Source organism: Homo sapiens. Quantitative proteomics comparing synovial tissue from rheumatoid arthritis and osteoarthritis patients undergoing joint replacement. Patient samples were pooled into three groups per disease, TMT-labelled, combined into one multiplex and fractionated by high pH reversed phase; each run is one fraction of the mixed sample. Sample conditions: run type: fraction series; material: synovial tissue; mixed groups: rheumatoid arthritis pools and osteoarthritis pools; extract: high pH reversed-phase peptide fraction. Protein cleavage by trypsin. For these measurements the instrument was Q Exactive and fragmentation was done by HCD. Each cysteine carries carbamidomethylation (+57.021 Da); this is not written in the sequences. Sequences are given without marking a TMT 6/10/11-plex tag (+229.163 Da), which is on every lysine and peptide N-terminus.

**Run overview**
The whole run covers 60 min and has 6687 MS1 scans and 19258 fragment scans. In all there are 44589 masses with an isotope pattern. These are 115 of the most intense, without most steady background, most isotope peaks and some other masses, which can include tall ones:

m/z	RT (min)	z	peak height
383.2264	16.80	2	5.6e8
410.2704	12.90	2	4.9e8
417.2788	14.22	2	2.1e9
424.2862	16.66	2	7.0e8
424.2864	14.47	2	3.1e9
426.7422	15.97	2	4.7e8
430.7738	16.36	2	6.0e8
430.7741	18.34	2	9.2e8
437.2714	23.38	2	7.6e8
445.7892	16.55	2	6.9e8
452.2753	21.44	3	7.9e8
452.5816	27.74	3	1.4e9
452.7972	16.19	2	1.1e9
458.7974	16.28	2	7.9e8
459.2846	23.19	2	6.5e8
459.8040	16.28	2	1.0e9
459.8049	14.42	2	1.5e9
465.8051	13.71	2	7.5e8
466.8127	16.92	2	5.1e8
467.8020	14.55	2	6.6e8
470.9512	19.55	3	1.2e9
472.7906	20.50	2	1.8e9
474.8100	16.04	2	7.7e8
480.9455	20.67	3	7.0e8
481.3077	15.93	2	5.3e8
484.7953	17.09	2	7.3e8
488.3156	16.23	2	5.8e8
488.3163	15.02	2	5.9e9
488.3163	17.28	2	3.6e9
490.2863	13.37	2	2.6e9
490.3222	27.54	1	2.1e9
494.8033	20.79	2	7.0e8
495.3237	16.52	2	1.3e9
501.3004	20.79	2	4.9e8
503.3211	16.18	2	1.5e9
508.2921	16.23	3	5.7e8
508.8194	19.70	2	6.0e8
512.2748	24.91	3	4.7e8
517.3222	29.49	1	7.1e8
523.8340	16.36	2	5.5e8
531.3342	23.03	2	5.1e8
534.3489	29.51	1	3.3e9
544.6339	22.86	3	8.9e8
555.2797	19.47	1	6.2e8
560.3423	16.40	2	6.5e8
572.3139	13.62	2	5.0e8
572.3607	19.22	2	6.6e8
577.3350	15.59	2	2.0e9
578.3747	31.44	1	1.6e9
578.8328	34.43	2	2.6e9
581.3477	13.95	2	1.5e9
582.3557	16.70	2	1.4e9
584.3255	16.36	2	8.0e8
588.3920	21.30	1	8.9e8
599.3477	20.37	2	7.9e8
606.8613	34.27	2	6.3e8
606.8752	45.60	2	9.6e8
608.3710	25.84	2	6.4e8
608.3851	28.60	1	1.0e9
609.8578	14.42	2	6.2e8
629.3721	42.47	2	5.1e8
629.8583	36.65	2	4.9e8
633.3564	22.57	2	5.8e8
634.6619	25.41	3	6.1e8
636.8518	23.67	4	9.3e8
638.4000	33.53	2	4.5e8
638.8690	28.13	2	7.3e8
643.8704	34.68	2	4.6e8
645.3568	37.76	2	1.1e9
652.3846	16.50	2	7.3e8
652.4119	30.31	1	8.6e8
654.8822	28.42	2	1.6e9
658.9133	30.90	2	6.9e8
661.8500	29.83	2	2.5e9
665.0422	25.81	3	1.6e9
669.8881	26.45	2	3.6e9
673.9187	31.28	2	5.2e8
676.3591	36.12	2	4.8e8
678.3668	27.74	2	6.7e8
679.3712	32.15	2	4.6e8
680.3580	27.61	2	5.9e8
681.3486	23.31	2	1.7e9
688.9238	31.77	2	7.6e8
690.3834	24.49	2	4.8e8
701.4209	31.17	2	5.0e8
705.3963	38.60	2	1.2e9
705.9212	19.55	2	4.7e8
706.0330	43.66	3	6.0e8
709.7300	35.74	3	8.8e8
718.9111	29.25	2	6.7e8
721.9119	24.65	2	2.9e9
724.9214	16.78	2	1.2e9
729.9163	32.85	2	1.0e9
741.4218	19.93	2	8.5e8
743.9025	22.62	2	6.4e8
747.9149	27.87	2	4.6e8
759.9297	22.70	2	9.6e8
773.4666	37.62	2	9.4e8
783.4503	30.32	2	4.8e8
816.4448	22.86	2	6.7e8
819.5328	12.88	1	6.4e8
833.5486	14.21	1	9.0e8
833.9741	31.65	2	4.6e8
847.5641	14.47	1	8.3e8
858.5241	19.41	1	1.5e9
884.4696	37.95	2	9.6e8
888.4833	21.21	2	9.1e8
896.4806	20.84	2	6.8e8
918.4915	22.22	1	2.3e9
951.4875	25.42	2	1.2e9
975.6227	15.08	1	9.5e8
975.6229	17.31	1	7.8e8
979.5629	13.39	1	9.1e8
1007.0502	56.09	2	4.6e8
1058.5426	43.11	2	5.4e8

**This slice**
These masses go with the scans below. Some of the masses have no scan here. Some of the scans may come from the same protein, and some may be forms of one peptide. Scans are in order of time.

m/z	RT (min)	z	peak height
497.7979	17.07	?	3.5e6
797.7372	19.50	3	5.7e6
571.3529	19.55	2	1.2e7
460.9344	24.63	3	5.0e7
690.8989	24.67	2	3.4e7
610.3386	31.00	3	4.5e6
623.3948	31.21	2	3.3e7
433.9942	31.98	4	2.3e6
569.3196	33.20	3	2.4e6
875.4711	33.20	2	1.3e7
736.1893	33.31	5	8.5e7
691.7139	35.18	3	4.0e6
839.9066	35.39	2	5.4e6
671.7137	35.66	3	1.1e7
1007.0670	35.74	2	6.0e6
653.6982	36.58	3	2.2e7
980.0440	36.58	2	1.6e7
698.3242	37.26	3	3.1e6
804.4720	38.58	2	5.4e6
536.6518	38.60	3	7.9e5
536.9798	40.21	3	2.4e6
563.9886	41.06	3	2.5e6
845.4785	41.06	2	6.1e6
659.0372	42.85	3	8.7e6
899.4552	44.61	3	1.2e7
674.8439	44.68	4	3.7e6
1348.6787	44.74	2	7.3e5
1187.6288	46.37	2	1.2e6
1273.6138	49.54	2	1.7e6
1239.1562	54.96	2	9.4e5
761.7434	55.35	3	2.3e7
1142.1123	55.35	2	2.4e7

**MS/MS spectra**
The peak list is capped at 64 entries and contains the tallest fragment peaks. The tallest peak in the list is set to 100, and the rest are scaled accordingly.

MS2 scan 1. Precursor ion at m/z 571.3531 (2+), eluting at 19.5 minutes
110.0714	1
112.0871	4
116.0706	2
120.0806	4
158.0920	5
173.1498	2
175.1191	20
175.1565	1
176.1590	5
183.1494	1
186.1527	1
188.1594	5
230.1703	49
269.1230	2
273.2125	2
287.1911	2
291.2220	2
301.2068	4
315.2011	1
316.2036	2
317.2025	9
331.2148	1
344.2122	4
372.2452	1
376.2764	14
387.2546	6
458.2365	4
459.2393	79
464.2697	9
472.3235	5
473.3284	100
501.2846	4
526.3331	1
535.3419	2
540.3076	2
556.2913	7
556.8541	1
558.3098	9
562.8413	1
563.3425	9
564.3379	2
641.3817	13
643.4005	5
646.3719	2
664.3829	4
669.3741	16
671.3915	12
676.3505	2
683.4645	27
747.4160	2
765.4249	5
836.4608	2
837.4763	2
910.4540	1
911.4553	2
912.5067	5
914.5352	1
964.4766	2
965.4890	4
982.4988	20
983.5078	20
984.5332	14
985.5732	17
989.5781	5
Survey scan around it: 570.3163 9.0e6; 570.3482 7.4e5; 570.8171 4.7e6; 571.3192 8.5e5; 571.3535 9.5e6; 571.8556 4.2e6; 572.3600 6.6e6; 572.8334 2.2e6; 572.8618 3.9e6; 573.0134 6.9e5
Peak labels: 230.1703 [intact tag], 287.1911 [b1], 344.2122 [b2], 376.2764 [y1], 459.2393 [b3], 473.3284 [y2], 556.2913 [b4], 562.8413 [precursor-NH3^2], 641.3817 [a5], 669.3741 [b5], 683.4645 [y4]
Putative IDs:
1. GGDPIPK, probability 98%

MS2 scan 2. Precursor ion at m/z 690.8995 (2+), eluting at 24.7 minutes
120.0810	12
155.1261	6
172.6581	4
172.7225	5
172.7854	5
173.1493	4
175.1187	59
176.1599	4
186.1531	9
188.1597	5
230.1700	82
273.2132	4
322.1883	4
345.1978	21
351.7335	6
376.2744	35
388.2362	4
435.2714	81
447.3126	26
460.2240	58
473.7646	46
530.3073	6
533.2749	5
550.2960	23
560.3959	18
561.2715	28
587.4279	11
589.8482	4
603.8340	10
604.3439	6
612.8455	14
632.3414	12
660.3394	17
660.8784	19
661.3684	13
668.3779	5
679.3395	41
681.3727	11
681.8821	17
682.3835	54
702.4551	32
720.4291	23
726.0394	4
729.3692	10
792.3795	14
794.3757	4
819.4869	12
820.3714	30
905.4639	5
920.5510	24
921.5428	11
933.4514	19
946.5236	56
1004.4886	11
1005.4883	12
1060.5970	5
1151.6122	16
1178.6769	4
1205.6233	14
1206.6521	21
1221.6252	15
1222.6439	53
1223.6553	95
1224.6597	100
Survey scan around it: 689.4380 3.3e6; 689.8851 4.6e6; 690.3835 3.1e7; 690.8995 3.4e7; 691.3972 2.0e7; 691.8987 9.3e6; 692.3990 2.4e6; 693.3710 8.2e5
Peak labels: 120.0810 [imm F], 175.1187 [y1], 230.1700 [intact tag], 322.1883 [y2], 435.2714 [y3], 473.7646 [b4^2], 530.3073 [b5^2], 533.2749 [y4-NH3], 550.2960 [y4], 587.4279 [b1], 679.3395 [y5], 682.3835 [precursor-NH3^2], 702.4551 [b2], 946.5236 [b4]
Putative IDs:
1. KDEDLFR, probability 99%

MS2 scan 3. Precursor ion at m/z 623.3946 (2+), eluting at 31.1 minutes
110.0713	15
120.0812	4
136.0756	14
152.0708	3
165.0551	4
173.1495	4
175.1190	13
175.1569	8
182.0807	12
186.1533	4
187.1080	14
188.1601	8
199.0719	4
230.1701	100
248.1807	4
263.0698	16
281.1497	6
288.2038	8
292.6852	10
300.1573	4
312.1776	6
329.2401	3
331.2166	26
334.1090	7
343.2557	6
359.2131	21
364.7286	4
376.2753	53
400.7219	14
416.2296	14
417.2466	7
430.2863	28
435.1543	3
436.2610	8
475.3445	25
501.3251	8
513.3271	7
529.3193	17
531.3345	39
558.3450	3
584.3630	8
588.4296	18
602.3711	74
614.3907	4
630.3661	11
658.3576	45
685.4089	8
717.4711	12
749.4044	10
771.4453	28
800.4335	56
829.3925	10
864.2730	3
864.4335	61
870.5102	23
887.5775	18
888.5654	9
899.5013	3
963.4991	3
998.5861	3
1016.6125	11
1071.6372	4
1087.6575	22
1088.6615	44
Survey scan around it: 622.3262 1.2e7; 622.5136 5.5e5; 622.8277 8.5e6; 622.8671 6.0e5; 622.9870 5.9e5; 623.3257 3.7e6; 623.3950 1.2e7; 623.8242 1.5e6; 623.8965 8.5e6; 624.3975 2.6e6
Peak labels: 230.1701 [intact tag], 300.1573 [internal GLE], 331.2166 [a1], 359.2131 [b1], 376.2753 [y1], 416.2296 [b2], 475.3445 [y2], 501.3251 [a3], 529.3193 [b3], 588.4296 [y3], 614.3907 [precursor-H2O^2], 630.3661 [a4], 658.3576 [b4], 717.4711 [y4], 771.4453 [b5], 870.5102 [b6], 887.5775 [y6]
Putative IDs:
1. EGLEIVK, probability 99%

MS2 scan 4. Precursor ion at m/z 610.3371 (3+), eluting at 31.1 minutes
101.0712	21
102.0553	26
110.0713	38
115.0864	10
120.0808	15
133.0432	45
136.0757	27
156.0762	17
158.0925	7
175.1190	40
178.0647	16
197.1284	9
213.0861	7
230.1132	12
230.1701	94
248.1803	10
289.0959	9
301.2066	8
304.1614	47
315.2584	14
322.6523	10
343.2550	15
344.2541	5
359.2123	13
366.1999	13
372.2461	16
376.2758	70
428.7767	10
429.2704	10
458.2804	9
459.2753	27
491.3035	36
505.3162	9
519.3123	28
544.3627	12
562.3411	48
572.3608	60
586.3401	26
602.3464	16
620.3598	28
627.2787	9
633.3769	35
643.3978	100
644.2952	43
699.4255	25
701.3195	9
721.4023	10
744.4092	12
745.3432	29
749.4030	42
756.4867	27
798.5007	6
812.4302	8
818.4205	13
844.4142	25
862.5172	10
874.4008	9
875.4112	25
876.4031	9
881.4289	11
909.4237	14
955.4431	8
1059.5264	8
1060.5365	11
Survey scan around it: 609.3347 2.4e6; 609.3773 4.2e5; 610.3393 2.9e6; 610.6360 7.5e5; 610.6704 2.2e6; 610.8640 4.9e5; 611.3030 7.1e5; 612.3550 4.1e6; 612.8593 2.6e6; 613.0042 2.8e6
Peak labels: 101.0712 [imm Q], 102.0553 [imm E], 158.0925 [y1-NH3], 175.1190 [y1], 230.1701 [intact tag], 304.1614 [y2], 322.6523 [y5^2], 459.2753 [b3], 544.3627 [a4], 572.3608 [b4], 627.2787 [y5-NH3], 643.3978 [b5], 644.2952 [y5], 745.3432 [y6], 756.4867 [b6], 844.4142 [y7], 955.4431 [y8-NH3]
Putative IDs:
1. GATLALTQVTPQDER, probability 99%

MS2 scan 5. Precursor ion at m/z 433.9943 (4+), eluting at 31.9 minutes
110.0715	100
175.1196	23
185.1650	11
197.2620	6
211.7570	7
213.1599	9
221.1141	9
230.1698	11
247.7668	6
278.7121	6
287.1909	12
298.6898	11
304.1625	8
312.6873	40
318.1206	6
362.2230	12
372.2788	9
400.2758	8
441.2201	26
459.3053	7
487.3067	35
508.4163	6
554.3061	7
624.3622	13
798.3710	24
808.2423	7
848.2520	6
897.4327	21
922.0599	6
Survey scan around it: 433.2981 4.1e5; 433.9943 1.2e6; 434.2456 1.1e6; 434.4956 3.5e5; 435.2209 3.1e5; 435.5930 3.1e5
Peak labels: 110.0715 [imm H], 175.1196 [y1], 185.1650 [internal VI-CO], 213.1599 [internal VI], 221.1141 [y3^2], 230.1698 [intact tag], 287.1909 [b1], 304.1625 [y2], 312.6873 [b4^2], 362.2230 [b5^2], 372.2788 [a2], 400.2758 [b2], 441.2201 [y3], 459.3053 [a3], 487.3067 [b3], 554.3061 [y4], 624.3622 [b4], 798.3710 [y6], 897.4327 [y7]
Putative IDs:
1. GISHVIVDEIHER, probability 99%

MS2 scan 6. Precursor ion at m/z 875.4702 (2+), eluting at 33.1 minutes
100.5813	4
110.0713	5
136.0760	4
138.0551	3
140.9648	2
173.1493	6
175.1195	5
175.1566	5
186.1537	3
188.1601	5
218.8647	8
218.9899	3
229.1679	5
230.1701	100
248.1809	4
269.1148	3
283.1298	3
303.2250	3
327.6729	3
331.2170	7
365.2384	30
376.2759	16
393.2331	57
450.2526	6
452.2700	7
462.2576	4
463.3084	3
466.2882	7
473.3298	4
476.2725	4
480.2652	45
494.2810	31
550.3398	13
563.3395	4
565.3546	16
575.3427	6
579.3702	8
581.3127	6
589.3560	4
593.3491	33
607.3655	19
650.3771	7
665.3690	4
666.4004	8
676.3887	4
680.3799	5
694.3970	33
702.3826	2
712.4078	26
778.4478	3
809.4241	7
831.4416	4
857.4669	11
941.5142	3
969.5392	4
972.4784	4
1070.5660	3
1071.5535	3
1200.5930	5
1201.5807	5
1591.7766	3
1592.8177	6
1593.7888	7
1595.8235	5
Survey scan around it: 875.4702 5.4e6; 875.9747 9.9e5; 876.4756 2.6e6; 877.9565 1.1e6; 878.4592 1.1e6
Peak labels: 136.0760 [imm Y], 230.1701 [intact tag], 303.2250 [a1], 331.2170 [b1], 376.2759 [y1], 462.2576 [y6-H2O^2], 463.3084 [y2], 466.2882 [a2], 476.2725 [b2-H2O], 494.2810 [b2], 550.3398 [y3], 581.3127 [b3], 665.3690 [y4], 680.3799 [b4], 778.4478 [y5], 809.4241 [b5], 941.5142 [y6], 972.4784 [b6], 1070.5660 [y7], 1200.5930 [b8]
Putative IDs:
1. TYSVEYLDSSK, probability 99%

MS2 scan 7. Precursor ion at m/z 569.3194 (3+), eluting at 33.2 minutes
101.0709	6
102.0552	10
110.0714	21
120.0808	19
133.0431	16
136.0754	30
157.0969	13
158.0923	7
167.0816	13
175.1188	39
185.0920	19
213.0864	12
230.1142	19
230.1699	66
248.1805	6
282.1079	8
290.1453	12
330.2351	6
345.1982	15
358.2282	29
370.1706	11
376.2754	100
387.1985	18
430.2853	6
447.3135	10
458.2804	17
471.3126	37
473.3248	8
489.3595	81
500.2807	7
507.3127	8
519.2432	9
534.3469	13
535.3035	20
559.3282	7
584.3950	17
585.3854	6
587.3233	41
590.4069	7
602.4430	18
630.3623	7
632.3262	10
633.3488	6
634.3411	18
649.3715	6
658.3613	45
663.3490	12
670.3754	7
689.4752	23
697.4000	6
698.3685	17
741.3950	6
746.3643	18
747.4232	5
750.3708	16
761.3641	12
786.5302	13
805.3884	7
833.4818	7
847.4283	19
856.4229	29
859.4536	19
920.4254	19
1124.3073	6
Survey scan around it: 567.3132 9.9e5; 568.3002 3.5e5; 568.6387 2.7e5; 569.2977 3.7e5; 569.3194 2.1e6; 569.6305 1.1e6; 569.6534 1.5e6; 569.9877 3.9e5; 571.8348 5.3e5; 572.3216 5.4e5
Peak labels: 102.0552 [imm E], 230.1699 [intact tag], 345.1982 [b1], 376.2754 [y1], 430.2853 [a2], 458.2804 [b2], 489.3595 [y2], 559.3282 [a3], 587.3233 [b3], 602.4430 [y3], 630.3623 [a4], 658.3613 [b4], 689.4752 [y4], 741.3950 [b5-CH4SO], 786.5302 [y5], 805.3884 [b5], 856.4229 [b6-CH4SO], 920.4254 [b6]
Putative IDs:
1. DIEAM[+15.9949]DPSILK, probability 99%

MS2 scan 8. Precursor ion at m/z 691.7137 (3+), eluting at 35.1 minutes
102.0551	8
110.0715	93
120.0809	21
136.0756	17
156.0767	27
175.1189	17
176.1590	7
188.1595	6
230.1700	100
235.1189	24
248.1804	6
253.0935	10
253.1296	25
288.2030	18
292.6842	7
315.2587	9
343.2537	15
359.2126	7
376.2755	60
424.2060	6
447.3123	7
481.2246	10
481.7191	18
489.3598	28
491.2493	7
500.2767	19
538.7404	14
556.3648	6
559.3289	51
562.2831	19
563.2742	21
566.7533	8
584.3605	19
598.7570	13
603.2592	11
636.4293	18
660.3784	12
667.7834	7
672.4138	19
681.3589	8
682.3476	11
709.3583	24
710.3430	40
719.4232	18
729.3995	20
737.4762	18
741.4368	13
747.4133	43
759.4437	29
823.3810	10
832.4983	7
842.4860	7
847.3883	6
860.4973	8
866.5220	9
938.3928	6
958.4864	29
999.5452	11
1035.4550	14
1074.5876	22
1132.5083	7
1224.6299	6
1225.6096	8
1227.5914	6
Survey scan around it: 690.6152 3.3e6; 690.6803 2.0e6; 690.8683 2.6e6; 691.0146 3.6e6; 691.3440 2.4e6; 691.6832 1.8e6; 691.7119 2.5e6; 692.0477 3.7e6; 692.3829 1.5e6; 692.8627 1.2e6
Peak labels: 102.0551 [imm E], 110.0715 [imm H], 136.0756 [imm Y], 156.0767 [y1], 230.1700 [intact tag], 235.1189 [y2-H2O], 253.1296 [y2], 315.2587 [a1], 343.2537 [b1], 500.2767 [y6^2], 559.3289 [b3], 584.3605 [internal PEK], 672.4138 [b4], 741.4368 [b5-H2O], 759.4437 [b5], 999.5452 [y6], 1074.5876 [b8]
Putative IDs:
1. LTDISVTDPEKYPH, probability 98%

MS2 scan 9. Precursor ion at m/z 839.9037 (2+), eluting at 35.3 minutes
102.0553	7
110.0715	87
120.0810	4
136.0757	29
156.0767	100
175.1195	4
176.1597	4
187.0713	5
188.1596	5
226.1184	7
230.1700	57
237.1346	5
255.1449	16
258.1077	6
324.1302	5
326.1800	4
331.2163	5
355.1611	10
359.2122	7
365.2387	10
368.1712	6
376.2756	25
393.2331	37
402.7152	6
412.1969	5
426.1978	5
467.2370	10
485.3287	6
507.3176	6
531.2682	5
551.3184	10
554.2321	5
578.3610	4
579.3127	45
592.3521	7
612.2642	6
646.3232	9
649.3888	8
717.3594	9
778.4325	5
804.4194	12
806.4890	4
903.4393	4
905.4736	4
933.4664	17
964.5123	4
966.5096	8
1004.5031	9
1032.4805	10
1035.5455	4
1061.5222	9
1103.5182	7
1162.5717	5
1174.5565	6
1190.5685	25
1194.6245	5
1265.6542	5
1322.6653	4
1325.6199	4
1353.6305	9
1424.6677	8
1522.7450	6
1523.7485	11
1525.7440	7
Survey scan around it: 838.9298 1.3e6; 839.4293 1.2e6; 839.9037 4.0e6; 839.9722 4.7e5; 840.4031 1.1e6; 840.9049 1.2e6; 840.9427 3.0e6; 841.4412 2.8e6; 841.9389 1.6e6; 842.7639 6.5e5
Peak labels: 102.0553 [imm E], 110.0715 [imm H], 136.0757 [imm Y], 156.0767 [y1], 187.0713 [internal GE], 226.1184 [internal PQ], 230.1700 [intact tag], 237.1346 [y2-H2O], 255.1449 [y2], 258.1077 [internal QE], 326.1800 [y3], 355.1611 [internal PQE], 365.2387 [a1], 393.2331 [b1], 412.1969 [internal WPQ], 426.1978 [internal PQEA], 551.3184 [a2], 579.3127 [b2], 612.2642 [internal PQEAGE], 804.4194 [b4], 905.4736 [a5], 933.4664 [b5], 1004.5031 [b6], 1061.5222 [b7], 1162.5717 [a8], 1190.5685 [b8], 1353.6305 [b9], 1424.6677 [b10], 1523.7485 [b11]
Putative IDs:
1. YWPQEAGEYAVH, probability 99%

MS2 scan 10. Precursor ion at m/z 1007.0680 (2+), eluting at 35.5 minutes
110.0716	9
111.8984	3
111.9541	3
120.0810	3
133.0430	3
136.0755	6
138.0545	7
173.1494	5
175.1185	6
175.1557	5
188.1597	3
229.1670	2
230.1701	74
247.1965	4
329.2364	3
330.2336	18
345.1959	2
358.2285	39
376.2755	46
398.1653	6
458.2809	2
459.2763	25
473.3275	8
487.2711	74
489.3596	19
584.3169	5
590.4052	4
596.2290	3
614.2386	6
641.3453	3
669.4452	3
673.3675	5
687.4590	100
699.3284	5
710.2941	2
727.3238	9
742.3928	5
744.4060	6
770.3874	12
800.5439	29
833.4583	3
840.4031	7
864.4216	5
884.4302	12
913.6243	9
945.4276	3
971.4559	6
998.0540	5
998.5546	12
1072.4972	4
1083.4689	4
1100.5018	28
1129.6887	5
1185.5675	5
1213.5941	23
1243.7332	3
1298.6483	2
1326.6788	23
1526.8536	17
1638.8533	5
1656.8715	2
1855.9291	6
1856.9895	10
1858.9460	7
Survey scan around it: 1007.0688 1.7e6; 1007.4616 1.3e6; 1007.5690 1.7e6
Peak labels: 230.1701 [intact tag], 330.2336 [a1], 358.2285 [b1], 376.2755 [y1], 398.1653 [internal PGEN], 459.2763 [a2], 487.2711 [b2], 489.3596 [y2], 584.3169 [b3], 590.4052 [y3], 614.2386 [internal PGENSE], 641.3453 [b4], 669.4452 [y4-H2O], 687.4590 [y4], 742.3928 [a5], 770.3874 [b5], 800.5439 [y5], 884.4302 [b6], 913.6243 [y6], 971.4559 [b7], 998.0540 [precursor-H2O^2], 998.5546 [precursor-NH3^2], 1083.4689 [b8-NH3], 1100.5018 [b8], 1129.6887 [y8], 1213.5941 [b9], 1243.7332 [y9], 1326.6788 [b10], 1526.8536 [y12], 1638.8533 [y13-NH3]
Putative IDs:
1. QEPGENSEILPTLK, probability 99%

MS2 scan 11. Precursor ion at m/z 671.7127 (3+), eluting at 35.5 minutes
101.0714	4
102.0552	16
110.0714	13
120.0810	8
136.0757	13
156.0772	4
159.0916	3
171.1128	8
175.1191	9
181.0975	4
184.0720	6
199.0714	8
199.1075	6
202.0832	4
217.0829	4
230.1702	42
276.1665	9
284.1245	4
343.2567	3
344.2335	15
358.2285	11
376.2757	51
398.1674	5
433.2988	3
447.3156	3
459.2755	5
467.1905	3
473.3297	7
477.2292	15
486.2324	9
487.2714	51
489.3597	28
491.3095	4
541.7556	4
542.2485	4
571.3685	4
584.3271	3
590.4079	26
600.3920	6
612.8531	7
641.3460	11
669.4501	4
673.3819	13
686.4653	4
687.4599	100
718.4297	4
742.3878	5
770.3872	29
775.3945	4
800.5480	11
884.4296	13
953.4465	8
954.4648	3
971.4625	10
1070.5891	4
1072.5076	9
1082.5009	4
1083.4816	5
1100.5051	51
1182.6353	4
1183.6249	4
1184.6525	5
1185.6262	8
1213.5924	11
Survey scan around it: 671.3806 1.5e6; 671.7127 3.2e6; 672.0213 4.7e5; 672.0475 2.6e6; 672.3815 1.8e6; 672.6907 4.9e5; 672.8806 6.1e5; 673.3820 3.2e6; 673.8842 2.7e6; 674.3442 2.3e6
Same neutral mass as scan 10, in a different charge state and at about the same time. Shared peaks include scan 10's b7, b8, b9, y1, y2, y3, y4 and y5.
Peak labels: 101.0714 [imm Q], 102.0552 [imm E], 171.1128 [internal PT-CO], 181.0975 [internal PT-H2O], 184.0720 [internal NS-H2O], 199.0714 [internal SE-H2O], 199.1075 [internal PT], 202.0832 [internal NS], 217.0829 [internal SE], 230.1702 [intact tag], 284.1245 [internal EPG], 344.2335 [y4^2], 358.2285 [b1], 376.2757 [y1], 398.1674 [internal PGEN], 459.2755 [a2], 487.2714 [b2], 489.3597 [y2], 584.3271 [b3], 590.4079 [y3], 641.3460 [b4], 669.4501 [y4-H2O], 687.4599 [y4], 742.3878 [a5], 770.3872 [b5], 800.5480 [y5], 884.4296 [b6], 953.4465 [b7-H2O], 971.4625 [b7], 1072.5076 [a8], 1082.5009 [b8-H2O], 1083.4816 [b8-NH3], 1100.5051 [b8], 1213.5924 [b9]
Putative IDs:
1. QEPGENSEILPTLK, probability 99%

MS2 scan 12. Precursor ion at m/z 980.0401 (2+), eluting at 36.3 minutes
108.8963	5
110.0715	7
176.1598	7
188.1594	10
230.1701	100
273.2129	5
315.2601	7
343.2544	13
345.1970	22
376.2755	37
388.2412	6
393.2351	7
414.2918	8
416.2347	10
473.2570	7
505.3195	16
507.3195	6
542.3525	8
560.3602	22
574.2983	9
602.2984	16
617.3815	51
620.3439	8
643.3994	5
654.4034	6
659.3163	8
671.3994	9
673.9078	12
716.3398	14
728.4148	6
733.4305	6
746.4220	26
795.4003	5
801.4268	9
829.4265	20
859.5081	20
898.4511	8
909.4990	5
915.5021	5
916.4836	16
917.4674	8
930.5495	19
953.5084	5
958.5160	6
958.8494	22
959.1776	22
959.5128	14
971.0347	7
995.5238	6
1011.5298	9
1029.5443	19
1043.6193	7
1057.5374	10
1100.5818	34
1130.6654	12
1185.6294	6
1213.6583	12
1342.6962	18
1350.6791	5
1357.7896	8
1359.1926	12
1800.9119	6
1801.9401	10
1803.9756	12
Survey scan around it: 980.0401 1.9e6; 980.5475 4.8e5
Peak labels: 230.1701 [intact tag], 345.1970 [b1], 376.2755 [y1], 388.2412 [a2], 416.2347 [b2], 473.2570 [b3], 542.3525 [y3-H2O], 560.3602 [y3], 602.2984 [b4], 617.3815 [y4], 659.3163 [b5], 716.3398 [b6], 728.4148 [y5-H2O], 746.4220 [y5], 801.4268 [a7], 829.4265 [b7], 859.5081 [y6], 898.4511 [b8-H2O], 930.5495 [y7], 971.0347 [precursor-H2O^2], 1011.5298 [b9-H2O], 1029.5443 [b9], 1043.6193 [y8], 1100.5818 [b10], 1130.6654 [y9], 1213.6583 [b11], 1342.6962 [b12], 1357.7896 [y12]
Putative IDs:
1. DAGEGGLSLAIEGPSK, probability 99%

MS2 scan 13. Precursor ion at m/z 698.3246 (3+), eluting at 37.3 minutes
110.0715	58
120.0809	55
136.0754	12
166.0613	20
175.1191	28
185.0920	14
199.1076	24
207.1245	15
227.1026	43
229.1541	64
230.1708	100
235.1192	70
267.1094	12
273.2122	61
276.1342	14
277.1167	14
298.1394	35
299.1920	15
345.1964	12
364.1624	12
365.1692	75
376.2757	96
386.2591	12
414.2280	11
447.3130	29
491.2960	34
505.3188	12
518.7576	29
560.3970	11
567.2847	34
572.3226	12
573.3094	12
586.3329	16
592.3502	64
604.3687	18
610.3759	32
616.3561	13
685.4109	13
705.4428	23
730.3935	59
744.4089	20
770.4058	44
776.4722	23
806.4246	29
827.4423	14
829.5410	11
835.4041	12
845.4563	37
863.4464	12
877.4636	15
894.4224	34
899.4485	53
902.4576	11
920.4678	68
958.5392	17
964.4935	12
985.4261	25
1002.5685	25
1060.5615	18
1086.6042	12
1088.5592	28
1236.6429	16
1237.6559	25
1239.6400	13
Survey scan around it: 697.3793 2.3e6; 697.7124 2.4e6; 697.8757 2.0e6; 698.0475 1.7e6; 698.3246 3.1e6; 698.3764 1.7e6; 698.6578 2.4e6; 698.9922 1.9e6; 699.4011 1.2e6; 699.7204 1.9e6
Peak labels: nothing assigned
Putative IDs: no reliable match

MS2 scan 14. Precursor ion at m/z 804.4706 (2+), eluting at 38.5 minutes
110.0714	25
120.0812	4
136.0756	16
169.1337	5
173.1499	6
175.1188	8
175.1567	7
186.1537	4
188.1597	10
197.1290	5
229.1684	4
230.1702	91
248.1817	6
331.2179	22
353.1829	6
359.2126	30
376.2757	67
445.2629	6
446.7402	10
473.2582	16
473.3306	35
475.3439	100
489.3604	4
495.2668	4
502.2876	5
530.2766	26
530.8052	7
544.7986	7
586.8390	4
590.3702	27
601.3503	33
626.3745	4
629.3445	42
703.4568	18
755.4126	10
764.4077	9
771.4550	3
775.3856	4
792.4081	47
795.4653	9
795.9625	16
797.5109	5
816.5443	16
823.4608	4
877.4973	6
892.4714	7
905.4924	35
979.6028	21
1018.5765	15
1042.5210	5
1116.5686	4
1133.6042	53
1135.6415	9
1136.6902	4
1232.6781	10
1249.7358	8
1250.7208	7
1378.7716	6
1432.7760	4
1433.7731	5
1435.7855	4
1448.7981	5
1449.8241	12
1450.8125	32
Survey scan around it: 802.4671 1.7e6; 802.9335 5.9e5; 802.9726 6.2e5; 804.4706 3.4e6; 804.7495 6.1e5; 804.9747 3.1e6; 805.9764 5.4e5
Peak labels: 136.0756 [imm Y], 230.1702 [intact tag], 331.2179 [a1], 359.2126 [b1], 376.2757 [y1], 445.2629 [a2], 473.2582 [b2], 475.3439 [y2], 502.2876 [a3], 530.2766 [b3], 590.3702 [y3], 601.3503 [a4], 629.3445 [b4], 703.4568 [y4], 775.3856 [b5-NH3], 792.4081 [b5], 795.4653 [precursor-H2O^2], 795.9625 [precursor-NH3^2], 816.5443 [y5], 877.4973 [a6], 905.4924 [b6], 979.6028 [y6], 1018.5765 [b7], 1116.5686 [b8-NH3], 1133.6042 [b8], 1232.6781 [b9], 1249.7358 [y9]
Putative IDs:
1. ENGVYLIDVK, probability 99%

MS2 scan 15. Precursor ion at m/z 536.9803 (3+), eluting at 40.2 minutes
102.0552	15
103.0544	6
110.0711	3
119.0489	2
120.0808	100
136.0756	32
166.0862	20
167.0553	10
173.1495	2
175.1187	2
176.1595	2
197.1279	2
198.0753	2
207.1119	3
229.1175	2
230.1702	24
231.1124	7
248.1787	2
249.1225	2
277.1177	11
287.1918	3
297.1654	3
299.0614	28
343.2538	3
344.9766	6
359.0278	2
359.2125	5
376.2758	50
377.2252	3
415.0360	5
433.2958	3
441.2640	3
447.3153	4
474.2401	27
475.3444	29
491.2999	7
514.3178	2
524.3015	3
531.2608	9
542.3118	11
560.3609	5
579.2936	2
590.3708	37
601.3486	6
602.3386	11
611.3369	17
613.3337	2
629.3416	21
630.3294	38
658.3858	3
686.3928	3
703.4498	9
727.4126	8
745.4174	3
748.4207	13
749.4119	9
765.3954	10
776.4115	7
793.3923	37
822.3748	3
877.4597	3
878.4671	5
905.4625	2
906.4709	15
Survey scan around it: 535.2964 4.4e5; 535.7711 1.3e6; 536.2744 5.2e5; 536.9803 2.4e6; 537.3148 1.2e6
Relative to scan 14, this peptide measures about 0.99 Da heavier. The peaks in common include scan 14's b1, y1, y2, y3 and y4. Moved by the same mass: scan 14's b2 to 474.2401, b3 to 531.2608, b4 to 630.3294, b5 to 793.3923, b6 to 906.4709.
Peak labels: 102.0552 [imm E], 136.0756 [imm Y], 230.1702 [intact tag], 359.2125 [b1], 376.2758 [y1], 474.2401 [b2], 475.3444 [y2], 531.2608 [b3], 590.3708 [y3], 602.3386 [a4], 630.3294 [b4], 703.4498 [y4], 765.3954 [a5], 793.3923 [b5], 906.4709 [b6]
Putative IDs:
1. EN[+0.9840]GVYLIDVK, probability 99%

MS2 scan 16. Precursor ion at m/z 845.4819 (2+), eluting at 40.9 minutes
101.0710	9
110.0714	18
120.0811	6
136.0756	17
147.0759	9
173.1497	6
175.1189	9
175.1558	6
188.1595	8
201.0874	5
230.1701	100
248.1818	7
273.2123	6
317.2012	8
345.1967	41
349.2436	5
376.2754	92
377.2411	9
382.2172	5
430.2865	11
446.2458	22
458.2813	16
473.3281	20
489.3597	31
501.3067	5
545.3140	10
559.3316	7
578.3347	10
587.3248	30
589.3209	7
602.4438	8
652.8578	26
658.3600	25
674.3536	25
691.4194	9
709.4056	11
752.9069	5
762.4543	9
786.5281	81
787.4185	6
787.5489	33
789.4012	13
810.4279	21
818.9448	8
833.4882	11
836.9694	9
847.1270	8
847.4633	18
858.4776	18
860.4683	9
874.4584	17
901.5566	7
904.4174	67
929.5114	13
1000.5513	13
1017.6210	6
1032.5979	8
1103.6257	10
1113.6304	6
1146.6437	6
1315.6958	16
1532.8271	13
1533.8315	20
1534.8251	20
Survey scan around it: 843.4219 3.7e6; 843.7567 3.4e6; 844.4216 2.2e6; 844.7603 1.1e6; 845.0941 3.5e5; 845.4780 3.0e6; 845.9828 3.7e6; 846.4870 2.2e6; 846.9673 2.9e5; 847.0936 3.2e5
Compared with scan 7, this peptide measures about 15.99 Da lighter. The peaks in common include that scan's b1, b2, b3, b4, y1, y2, y3 and y5. Moved by the same mass: that scan's b5 to 789.4012.
Peak labels: 201.0874 [internal EA], 230.1701 [intact tag], 317.2012 [a1], 345.1967 [b1], 376.2754 [y1], 430.2865 [a2], 458.2813 [b2], 489.3597 [y2], 559.3316 [a3], 587.3248 [b3], 602.4438 [y3], 658.3600 [b4], 786.5281 [y5], 789.4012 [b5], 836.9694 [precursor-NH3^2], 901.5566 [y6], 1032.5979 [y7], 1103.6257 [y8]
Putative IDs:
1. DIEAMDPSILK, probability 99%

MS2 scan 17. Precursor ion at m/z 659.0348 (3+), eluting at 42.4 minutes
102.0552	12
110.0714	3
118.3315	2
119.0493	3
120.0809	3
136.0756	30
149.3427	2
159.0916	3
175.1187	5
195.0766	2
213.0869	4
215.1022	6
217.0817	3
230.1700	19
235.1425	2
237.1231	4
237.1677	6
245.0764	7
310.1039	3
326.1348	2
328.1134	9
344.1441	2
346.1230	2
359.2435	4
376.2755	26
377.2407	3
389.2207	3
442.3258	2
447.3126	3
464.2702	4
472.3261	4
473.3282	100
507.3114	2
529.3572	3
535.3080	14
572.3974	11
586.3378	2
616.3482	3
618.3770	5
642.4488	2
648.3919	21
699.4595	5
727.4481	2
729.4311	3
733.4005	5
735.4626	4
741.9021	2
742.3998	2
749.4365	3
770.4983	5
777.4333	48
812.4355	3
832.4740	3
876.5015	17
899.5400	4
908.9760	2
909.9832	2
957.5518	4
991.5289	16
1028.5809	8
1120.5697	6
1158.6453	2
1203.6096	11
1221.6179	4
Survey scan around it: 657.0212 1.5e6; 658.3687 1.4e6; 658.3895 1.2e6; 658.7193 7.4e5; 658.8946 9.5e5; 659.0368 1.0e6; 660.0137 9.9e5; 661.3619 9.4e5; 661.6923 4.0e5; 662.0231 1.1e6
Peak labels: nothing assigned
Putative IDs: none found
Several fragments fit a peptide of similar m/z: LVSIGAEEIVDGNAK (3+), giving 376.2755 [y1], 442.3258 [b2], 447.3126 [y2], 529.3572 [b3], 618.3770 [y4], 699.4595 [b5], 733.4005 [y5], 770.4983 [b6], 832.4740 [y6], 899.5400 [b7], 1028.5809 [b8]

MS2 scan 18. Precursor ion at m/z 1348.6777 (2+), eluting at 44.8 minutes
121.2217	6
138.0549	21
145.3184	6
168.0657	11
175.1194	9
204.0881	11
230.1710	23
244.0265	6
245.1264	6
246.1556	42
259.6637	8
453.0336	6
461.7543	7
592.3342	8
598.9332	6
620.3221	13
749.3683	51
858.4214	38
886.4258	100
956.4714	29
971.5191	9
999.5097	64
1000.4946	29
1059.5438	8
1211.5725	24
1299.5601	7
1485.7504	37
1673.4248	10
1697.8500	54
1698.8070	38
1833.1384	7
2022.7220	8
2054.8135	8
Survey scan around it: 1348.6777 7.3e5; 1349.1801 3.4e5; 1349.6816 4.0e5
Peak labels: 175.1194 [y1], 230.1710 [intact tag], 245.1264 [internal PF], 246.1556 [y2], 592.3342 [a3], 620.3221 [b3], 749.3683 [b4], 886.4258 [b5], 956.4714 [y10], 971.5191 [a6], 999.5097 [b6], 1211.5725 [b8], 1485.7504 [y15], 1697.8500 [y17]
Putative IDs:
1. FNEEHIPDSPFVVPVASPSGDAR, probability 90%

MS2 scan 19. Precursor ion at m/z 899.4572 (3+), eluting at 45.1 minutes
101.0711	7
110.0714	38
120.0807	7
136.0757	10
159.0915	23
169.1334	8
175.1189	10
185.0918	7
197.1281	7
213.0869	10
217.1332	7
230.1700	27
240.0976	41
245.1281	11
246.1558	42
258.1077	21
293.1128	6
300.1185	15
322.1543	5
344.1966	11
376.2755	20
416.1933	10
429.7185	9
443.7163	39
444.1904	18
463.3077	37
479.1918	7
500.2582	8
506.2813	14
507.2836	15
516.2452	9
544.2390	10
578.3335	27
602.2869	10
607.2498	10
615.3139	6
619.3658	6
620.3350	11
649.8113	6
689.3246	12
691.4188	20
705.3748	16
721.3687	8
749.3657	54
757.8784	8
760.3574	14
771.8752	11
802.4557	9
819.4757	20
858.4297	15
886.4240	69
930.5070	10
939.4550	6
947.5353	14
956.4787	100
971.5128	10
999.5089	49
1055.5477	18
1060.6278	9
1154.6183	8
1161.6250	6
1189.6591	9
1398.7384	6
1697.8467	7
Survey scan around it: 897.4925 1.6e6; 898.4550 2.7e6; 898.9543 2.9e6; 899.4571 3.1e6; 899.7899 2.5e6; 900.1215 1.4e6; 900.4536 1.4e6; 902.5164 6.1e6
Same neutral mass as scan 18, in a different charge state and at about the same time. The peaks in common include that scan's b4, b5, b6, y1, y2, y10 and y17.
Peak labels: 110.0714 [imm H], 120.0807 [imm F], 169.1334 [internal VP-CO], 175.1189 [y1], 185.0918 [internal SP], 197.1281 [internal VP], 213.0869 [internal PD], 217.1332 [internal PF-CO], 230.1700 [intact tag], 245.1281 [internal PF], 246.1558 [y2], 300.1185 [internal PDS], 344.1966 [internal PFV], 443.7163 [b5^2], 500.2582 [b6^2], 544.2390 [internal PDSPF], 602.2869 [y6], 649.8113 [b9^2], 689.3246 [y7], 721.3687 [a4], 749.3657 [b4], 760.3574 [y8], 771.8752 [b11^2], 858.4297 [a5], 886.4240 [b5], 939.4550 [y10-NH3], 956.4787 [y10], 971.5128 [a6], 999.5089 [b6], 1055.5477 [y11], 1154.6183 [y12], 1398.7384 [y14], 1697.8467 [y17]
Putative IDs:
1. FNEEHIPDSPFVVPVASPSGDAR, probability 95%

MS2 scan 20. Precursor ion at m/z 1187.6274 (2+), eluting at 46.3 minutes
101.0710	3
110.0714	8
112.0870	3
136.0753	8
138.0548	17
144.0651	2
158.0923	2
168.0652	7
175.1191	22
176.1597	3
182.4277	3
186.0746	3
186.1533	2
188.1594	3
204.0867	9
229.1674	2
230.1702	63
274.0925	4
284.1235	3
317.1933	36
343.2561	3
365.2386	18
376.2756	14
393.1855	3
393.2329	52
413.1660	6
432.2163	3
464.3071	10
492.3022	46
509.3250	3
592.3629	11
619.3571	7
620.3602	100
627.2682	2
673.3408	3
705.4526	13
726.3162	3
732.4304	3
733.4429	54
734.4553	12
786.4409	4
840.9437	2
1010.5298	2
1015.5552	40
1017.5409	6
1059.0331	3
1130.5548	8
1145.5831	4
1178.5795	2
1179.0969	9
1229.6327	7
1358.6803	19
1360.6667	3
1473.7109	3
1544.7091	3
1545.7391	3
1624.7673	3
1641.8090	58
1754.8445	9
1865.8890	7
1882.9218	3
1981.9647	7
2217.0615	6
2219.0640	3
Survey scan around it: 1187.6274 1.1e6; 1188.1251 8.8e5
Peak labels: 101.0710 [imm Q], 112.0870 [imm R-NH3], 136.0753 [imm Y], 158.0923 [y1-NH3], 175.1191 [y1], 230.1702 [intact tag], 284.1235 [internal PAD], 317.1933 [y3], 365.2386 [a1], 393.2329 [b1], 413.1660 [internal PADE], 432.2163 [y4], 464.3071 [a2], 492.3022 [b2], 592.3629 [a3], 620.3602 [b3], 705.4526 [a4], 733.4429 [b4], 786.4409 [y7], 1015.5552 [y9], 1145.5831 [b8], 1179.0969 [precursor-NH3^2], 1229.6327 [y11], 1358.6803 [y12], 1473.7109 [y13], 1624.7673 [y15-NH3], 1641.8090 [y15], 1865.8890 [y17-NH3], 1882.9218 [y17]
Putative IDs:
1. YVQLPADEVDTQLLQDAAR, probability 99%

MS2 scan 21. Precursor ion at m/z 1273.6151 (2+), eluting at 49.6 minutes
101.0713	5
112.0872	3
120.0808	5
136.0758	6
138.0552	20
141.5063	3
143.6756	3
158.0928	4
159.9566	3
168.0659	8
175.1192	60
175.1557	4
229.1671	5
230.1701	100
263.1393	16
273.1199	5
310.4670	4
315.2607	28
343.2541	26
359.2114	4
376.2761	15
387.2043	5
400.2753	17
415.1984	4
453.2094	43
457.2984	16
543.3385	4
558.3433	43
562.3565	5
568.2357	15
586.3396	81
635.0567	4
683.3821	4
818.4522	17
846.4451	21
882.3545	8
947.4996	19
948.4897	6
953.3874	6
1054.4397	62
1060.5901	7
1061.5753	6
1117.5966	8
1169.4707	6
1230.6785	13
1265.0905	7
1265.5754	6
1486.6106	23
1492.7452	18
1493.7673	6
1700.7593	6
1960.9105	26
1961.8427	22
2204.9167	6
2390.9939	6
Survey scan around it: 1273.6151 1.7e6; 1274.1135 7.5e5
Peak labels: 101.0713 [imm Q], 112.0872 [imm R-NH3], 120.0808 [imm F], 136.0758 [imm Y], 158.0928 [y1-NH3], 175.1192 [y1], 230.1701 [intact tag], 273.1199 [y2-NH3], 315.2607 [a1], 343.2541 [b1], 400.2753 [b2], 453.2094 [y3], 457.2984 [b3], 558.3433 [a4], 568.2357 [y4], 586.3396 [b4], 683.3821 [b5], 846.4451 [b6], 882.3545 [y7], 947.4996 [b7], 953.3874 [y8], 1054.4397 [y9], 1060.5901 [b8], 1117.5966 [b9], 1169.4707 [y10], 1230.6785 [b10], 1265.0905 [precursor-NH3^2], 1700.7593 [y15], 1960.9105 [y17]
Putative IDs:
1. IGGEPYTLGLFDTAGQEDYDR, probability 99%

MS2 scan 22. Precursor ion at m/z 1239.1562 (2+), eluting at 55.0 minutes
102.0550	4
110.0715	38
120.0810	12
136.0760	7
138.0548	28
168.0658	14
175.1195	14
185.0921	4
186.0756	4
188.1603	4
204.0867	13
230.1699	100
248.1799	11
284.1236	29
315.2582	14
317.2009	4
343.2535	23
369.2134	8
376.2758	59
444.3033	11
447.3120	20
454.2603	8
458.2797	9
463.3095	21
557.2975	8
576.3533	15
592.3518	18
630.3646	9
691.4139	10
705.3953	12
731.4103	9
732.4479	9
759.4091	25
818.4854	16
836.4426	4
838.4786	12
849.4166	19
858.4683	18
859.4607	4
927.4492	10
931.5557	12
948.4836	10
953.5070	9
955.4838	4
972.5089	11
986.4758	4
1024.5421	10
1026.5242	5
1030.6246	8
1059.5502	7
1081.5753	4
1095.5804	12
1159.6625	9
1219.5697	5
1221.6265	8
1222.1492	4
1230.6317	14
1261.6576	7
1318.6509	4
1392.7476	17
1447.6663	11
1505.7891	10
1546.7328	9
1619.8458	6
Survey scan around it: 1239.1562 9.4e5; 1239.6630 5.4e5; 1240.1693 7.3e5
Peak labels: 102.0550 [imm E], 230.1699 [intact tag], 315.2582 [a1], 343.2535 [b1], 376.2758 [y1], 444.3033 [b2], 447.3120 [y2], 576.3533 [y3], 630.3646 [b4], 705.3953 [y4], 731.4103 [a5], 759.4091 [b5], 818.4854 [y5], 858.4683 [b6], 931.5557 [y6], 955.4838 [b7-NH3], 972.5089 [b7], 1030.6246 [y7], 1059.5502 [b8], 1159.6625 [y8], 1219.5697 [b9], 1230.6317 [precursor-NH3^2], 1318.6509 [b10], 1447.6663 [b11], 1505.7891 [y11], 1546.7328 [b12], 1619.8458 [y12]
Putative IDs:
1. LTGEEVNSCVEVLLEEAK, probability 90%

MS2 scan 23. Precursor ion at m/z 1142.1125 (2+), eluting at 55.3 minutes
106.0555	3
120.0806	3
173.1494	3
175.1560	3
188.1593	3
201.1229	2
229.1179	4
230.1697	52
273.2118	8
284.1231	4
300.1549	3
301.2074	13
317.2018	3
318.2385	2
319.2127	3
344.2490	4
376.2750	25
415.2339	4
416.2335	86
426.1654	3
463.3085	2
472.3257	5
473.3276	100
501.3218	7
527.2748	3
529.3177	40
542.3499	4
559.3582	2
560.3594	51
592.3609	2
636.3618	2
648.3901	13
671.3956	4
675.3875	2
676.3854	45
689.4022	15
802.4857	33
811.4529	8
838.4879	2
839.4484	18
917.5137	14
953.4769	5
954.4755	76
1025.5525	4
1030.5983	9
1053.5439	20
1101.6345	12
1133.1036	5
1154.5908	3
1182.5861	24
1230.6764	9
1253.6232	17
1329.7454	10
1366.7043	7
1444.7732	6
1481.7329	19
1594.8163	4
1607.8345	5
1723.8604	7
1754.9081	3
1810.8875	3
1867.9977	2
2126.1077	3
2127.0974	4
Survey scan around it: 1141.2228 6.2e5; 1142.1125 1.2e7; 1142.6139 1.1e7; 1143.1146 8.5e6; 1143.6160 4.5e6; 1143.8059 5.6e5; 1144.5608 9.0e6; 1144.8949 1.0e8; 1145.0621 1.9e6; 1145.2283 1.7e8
Peak labels: 120.0806 [imm F], 201.1229 [internal DL-CO], 229.1179 [internal DL], 230.1697 [intact tag], 273.2118 [a1], 300.1549 [internal VEA], 301.2074 [b1], 376.2750 [y1], 416.2335 [b2], 426.1654 [internal FYD], 473.3276 [y2], 501.3218 [a3], 529.3177 [b3], 542.3499 [y3-H2O], 560.3594 [y3], 648.3901 [a4], 671.3956 [y4-H2O], 676.3854 [b4], 689.4022 [y4], 802.4857 [y5], 811.4529 [a5], 839.4484 [b5], 917.5137 [y6], 954.4755 [b6], 1025.5525 [a7], 1030.5983 [y7], 1053.5439 [b7], 1101.6345 [y8], 1133.1036 [precursor-H2O^2], 1154.5908 [a8], 1182.5861 [b8], 1230.6764 [y9], 1253.6232 [b9], 1329.7454 [y10], 1366.7043 [b10], 1444.7732 [y11], 1481.7329 [b11], 1594.8163 [b12], 1607.8345 [y12], 1723.8604 [b13], 1754.9081 [y13], 1810.8875 [b14], 1867.9977 [y14]
Putative IDs:
1. ADLFYDVEALDLESPK, probability 99%

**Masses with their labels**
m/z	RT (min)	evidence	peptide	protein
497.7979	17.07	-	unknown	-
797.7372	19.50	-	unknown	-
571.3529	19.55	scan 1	GGDPIPK	FLNA (or a close relative)
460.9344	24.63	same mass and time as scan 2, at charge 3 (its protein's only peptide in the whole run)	KDEDLFR	BANF1 (rests on one peptide)
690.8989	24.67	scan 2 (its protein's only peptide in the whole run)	KDEDLFR	BANF1 (rests on one peptide)
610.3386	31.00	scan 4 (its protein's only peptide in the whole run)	GATLALTQVTPQDER	MCAM (rests on one peptide)
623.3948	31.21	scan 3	EGLEIVK	XRCC5
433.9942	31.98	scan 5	GISHVIVDEIHER	DHX9
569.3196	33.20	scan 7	DIEAM[+15.9949]DPSILK	NSF
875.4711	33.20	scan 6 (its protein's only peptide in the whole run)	TYSVEYLDSSK	LCAT (rests on one peptide)
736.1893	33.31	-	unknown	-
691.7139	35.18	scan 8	LTDISVTDPEKYPH	LSM2
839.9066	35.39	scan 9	YWPQEAGEYAVH	FLNA
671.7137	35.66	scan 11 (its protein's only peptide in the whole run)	QEPGENSEILPTLK	GPX3 (rests on one peptide)
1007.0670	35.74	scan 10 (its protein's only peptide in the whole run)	QEPGENSEILPTLK	GPX3 (rests on one peptide)
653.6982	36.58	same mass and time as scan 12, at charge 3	DAGEGGLSLAIEGPSK	FLNA
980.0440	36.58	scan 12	DAGEGGLSLAIEGPSK	FLNA
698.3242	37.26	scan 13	unknown	-
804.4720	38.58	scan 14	ENGVYLIDVK	FLNA
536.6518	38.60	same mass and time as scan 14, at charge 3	ENGVYLIDVK	FLNA
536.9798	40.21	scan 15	EN[+0.9840]GVYLIDVK	FLNA
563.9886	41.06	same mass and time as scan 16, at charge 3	DIEAMDPSILK	NSF
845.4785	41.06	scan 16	DIEAMDPSILK	NSF
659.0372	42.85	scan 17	unknown	-
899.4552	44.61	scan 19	FNEEHIPDSPFVVPVASPSGDAR	FLNA
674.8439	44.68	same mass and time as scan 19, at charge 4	FNEEHIPDSPFVVPVASPSGDAR	FLNA
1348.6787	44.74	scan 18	FNEEHIPDSPFVVPVASPSGDAR	FLNA
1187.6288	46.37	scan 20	YVQLPADEVDTQLLQDAAR	LSM2
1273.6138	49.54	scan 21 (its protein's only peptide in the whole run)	IGGEPYTLGLFDTAGQEDYDR	CDC42 (rests on one peptide)
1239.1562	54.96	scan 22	LTGEEVNSCVEVLLEEAK	CARS1
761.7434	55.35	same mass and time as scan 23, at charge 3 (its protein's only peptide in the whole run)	ADLFYDVEALDLESPK	HRG (rests on one peptide)
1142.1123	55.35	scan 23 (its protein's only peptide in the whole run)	ADLFYDVEALDLESPK	HRG (rests on one peptide)

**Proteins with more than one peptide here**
- Scans 1, 9, 12, 14, 15, 18 and 19: 5 peptides of Filamin-A (FLNA, P21333). These scans cover residues 635-646, 952-958, 1892-1907, 2311-2333 and 2396-2405 of its 2647 residues. 1 of the peptides could also come from a close relative.
- Scans 8 and 20: 2 peptides of U6 snRNA-associated Sm-like protein LSm2 (LSM2, Q9Y333). These scans cover residues 40-53 and 69-87 of its 95 residues.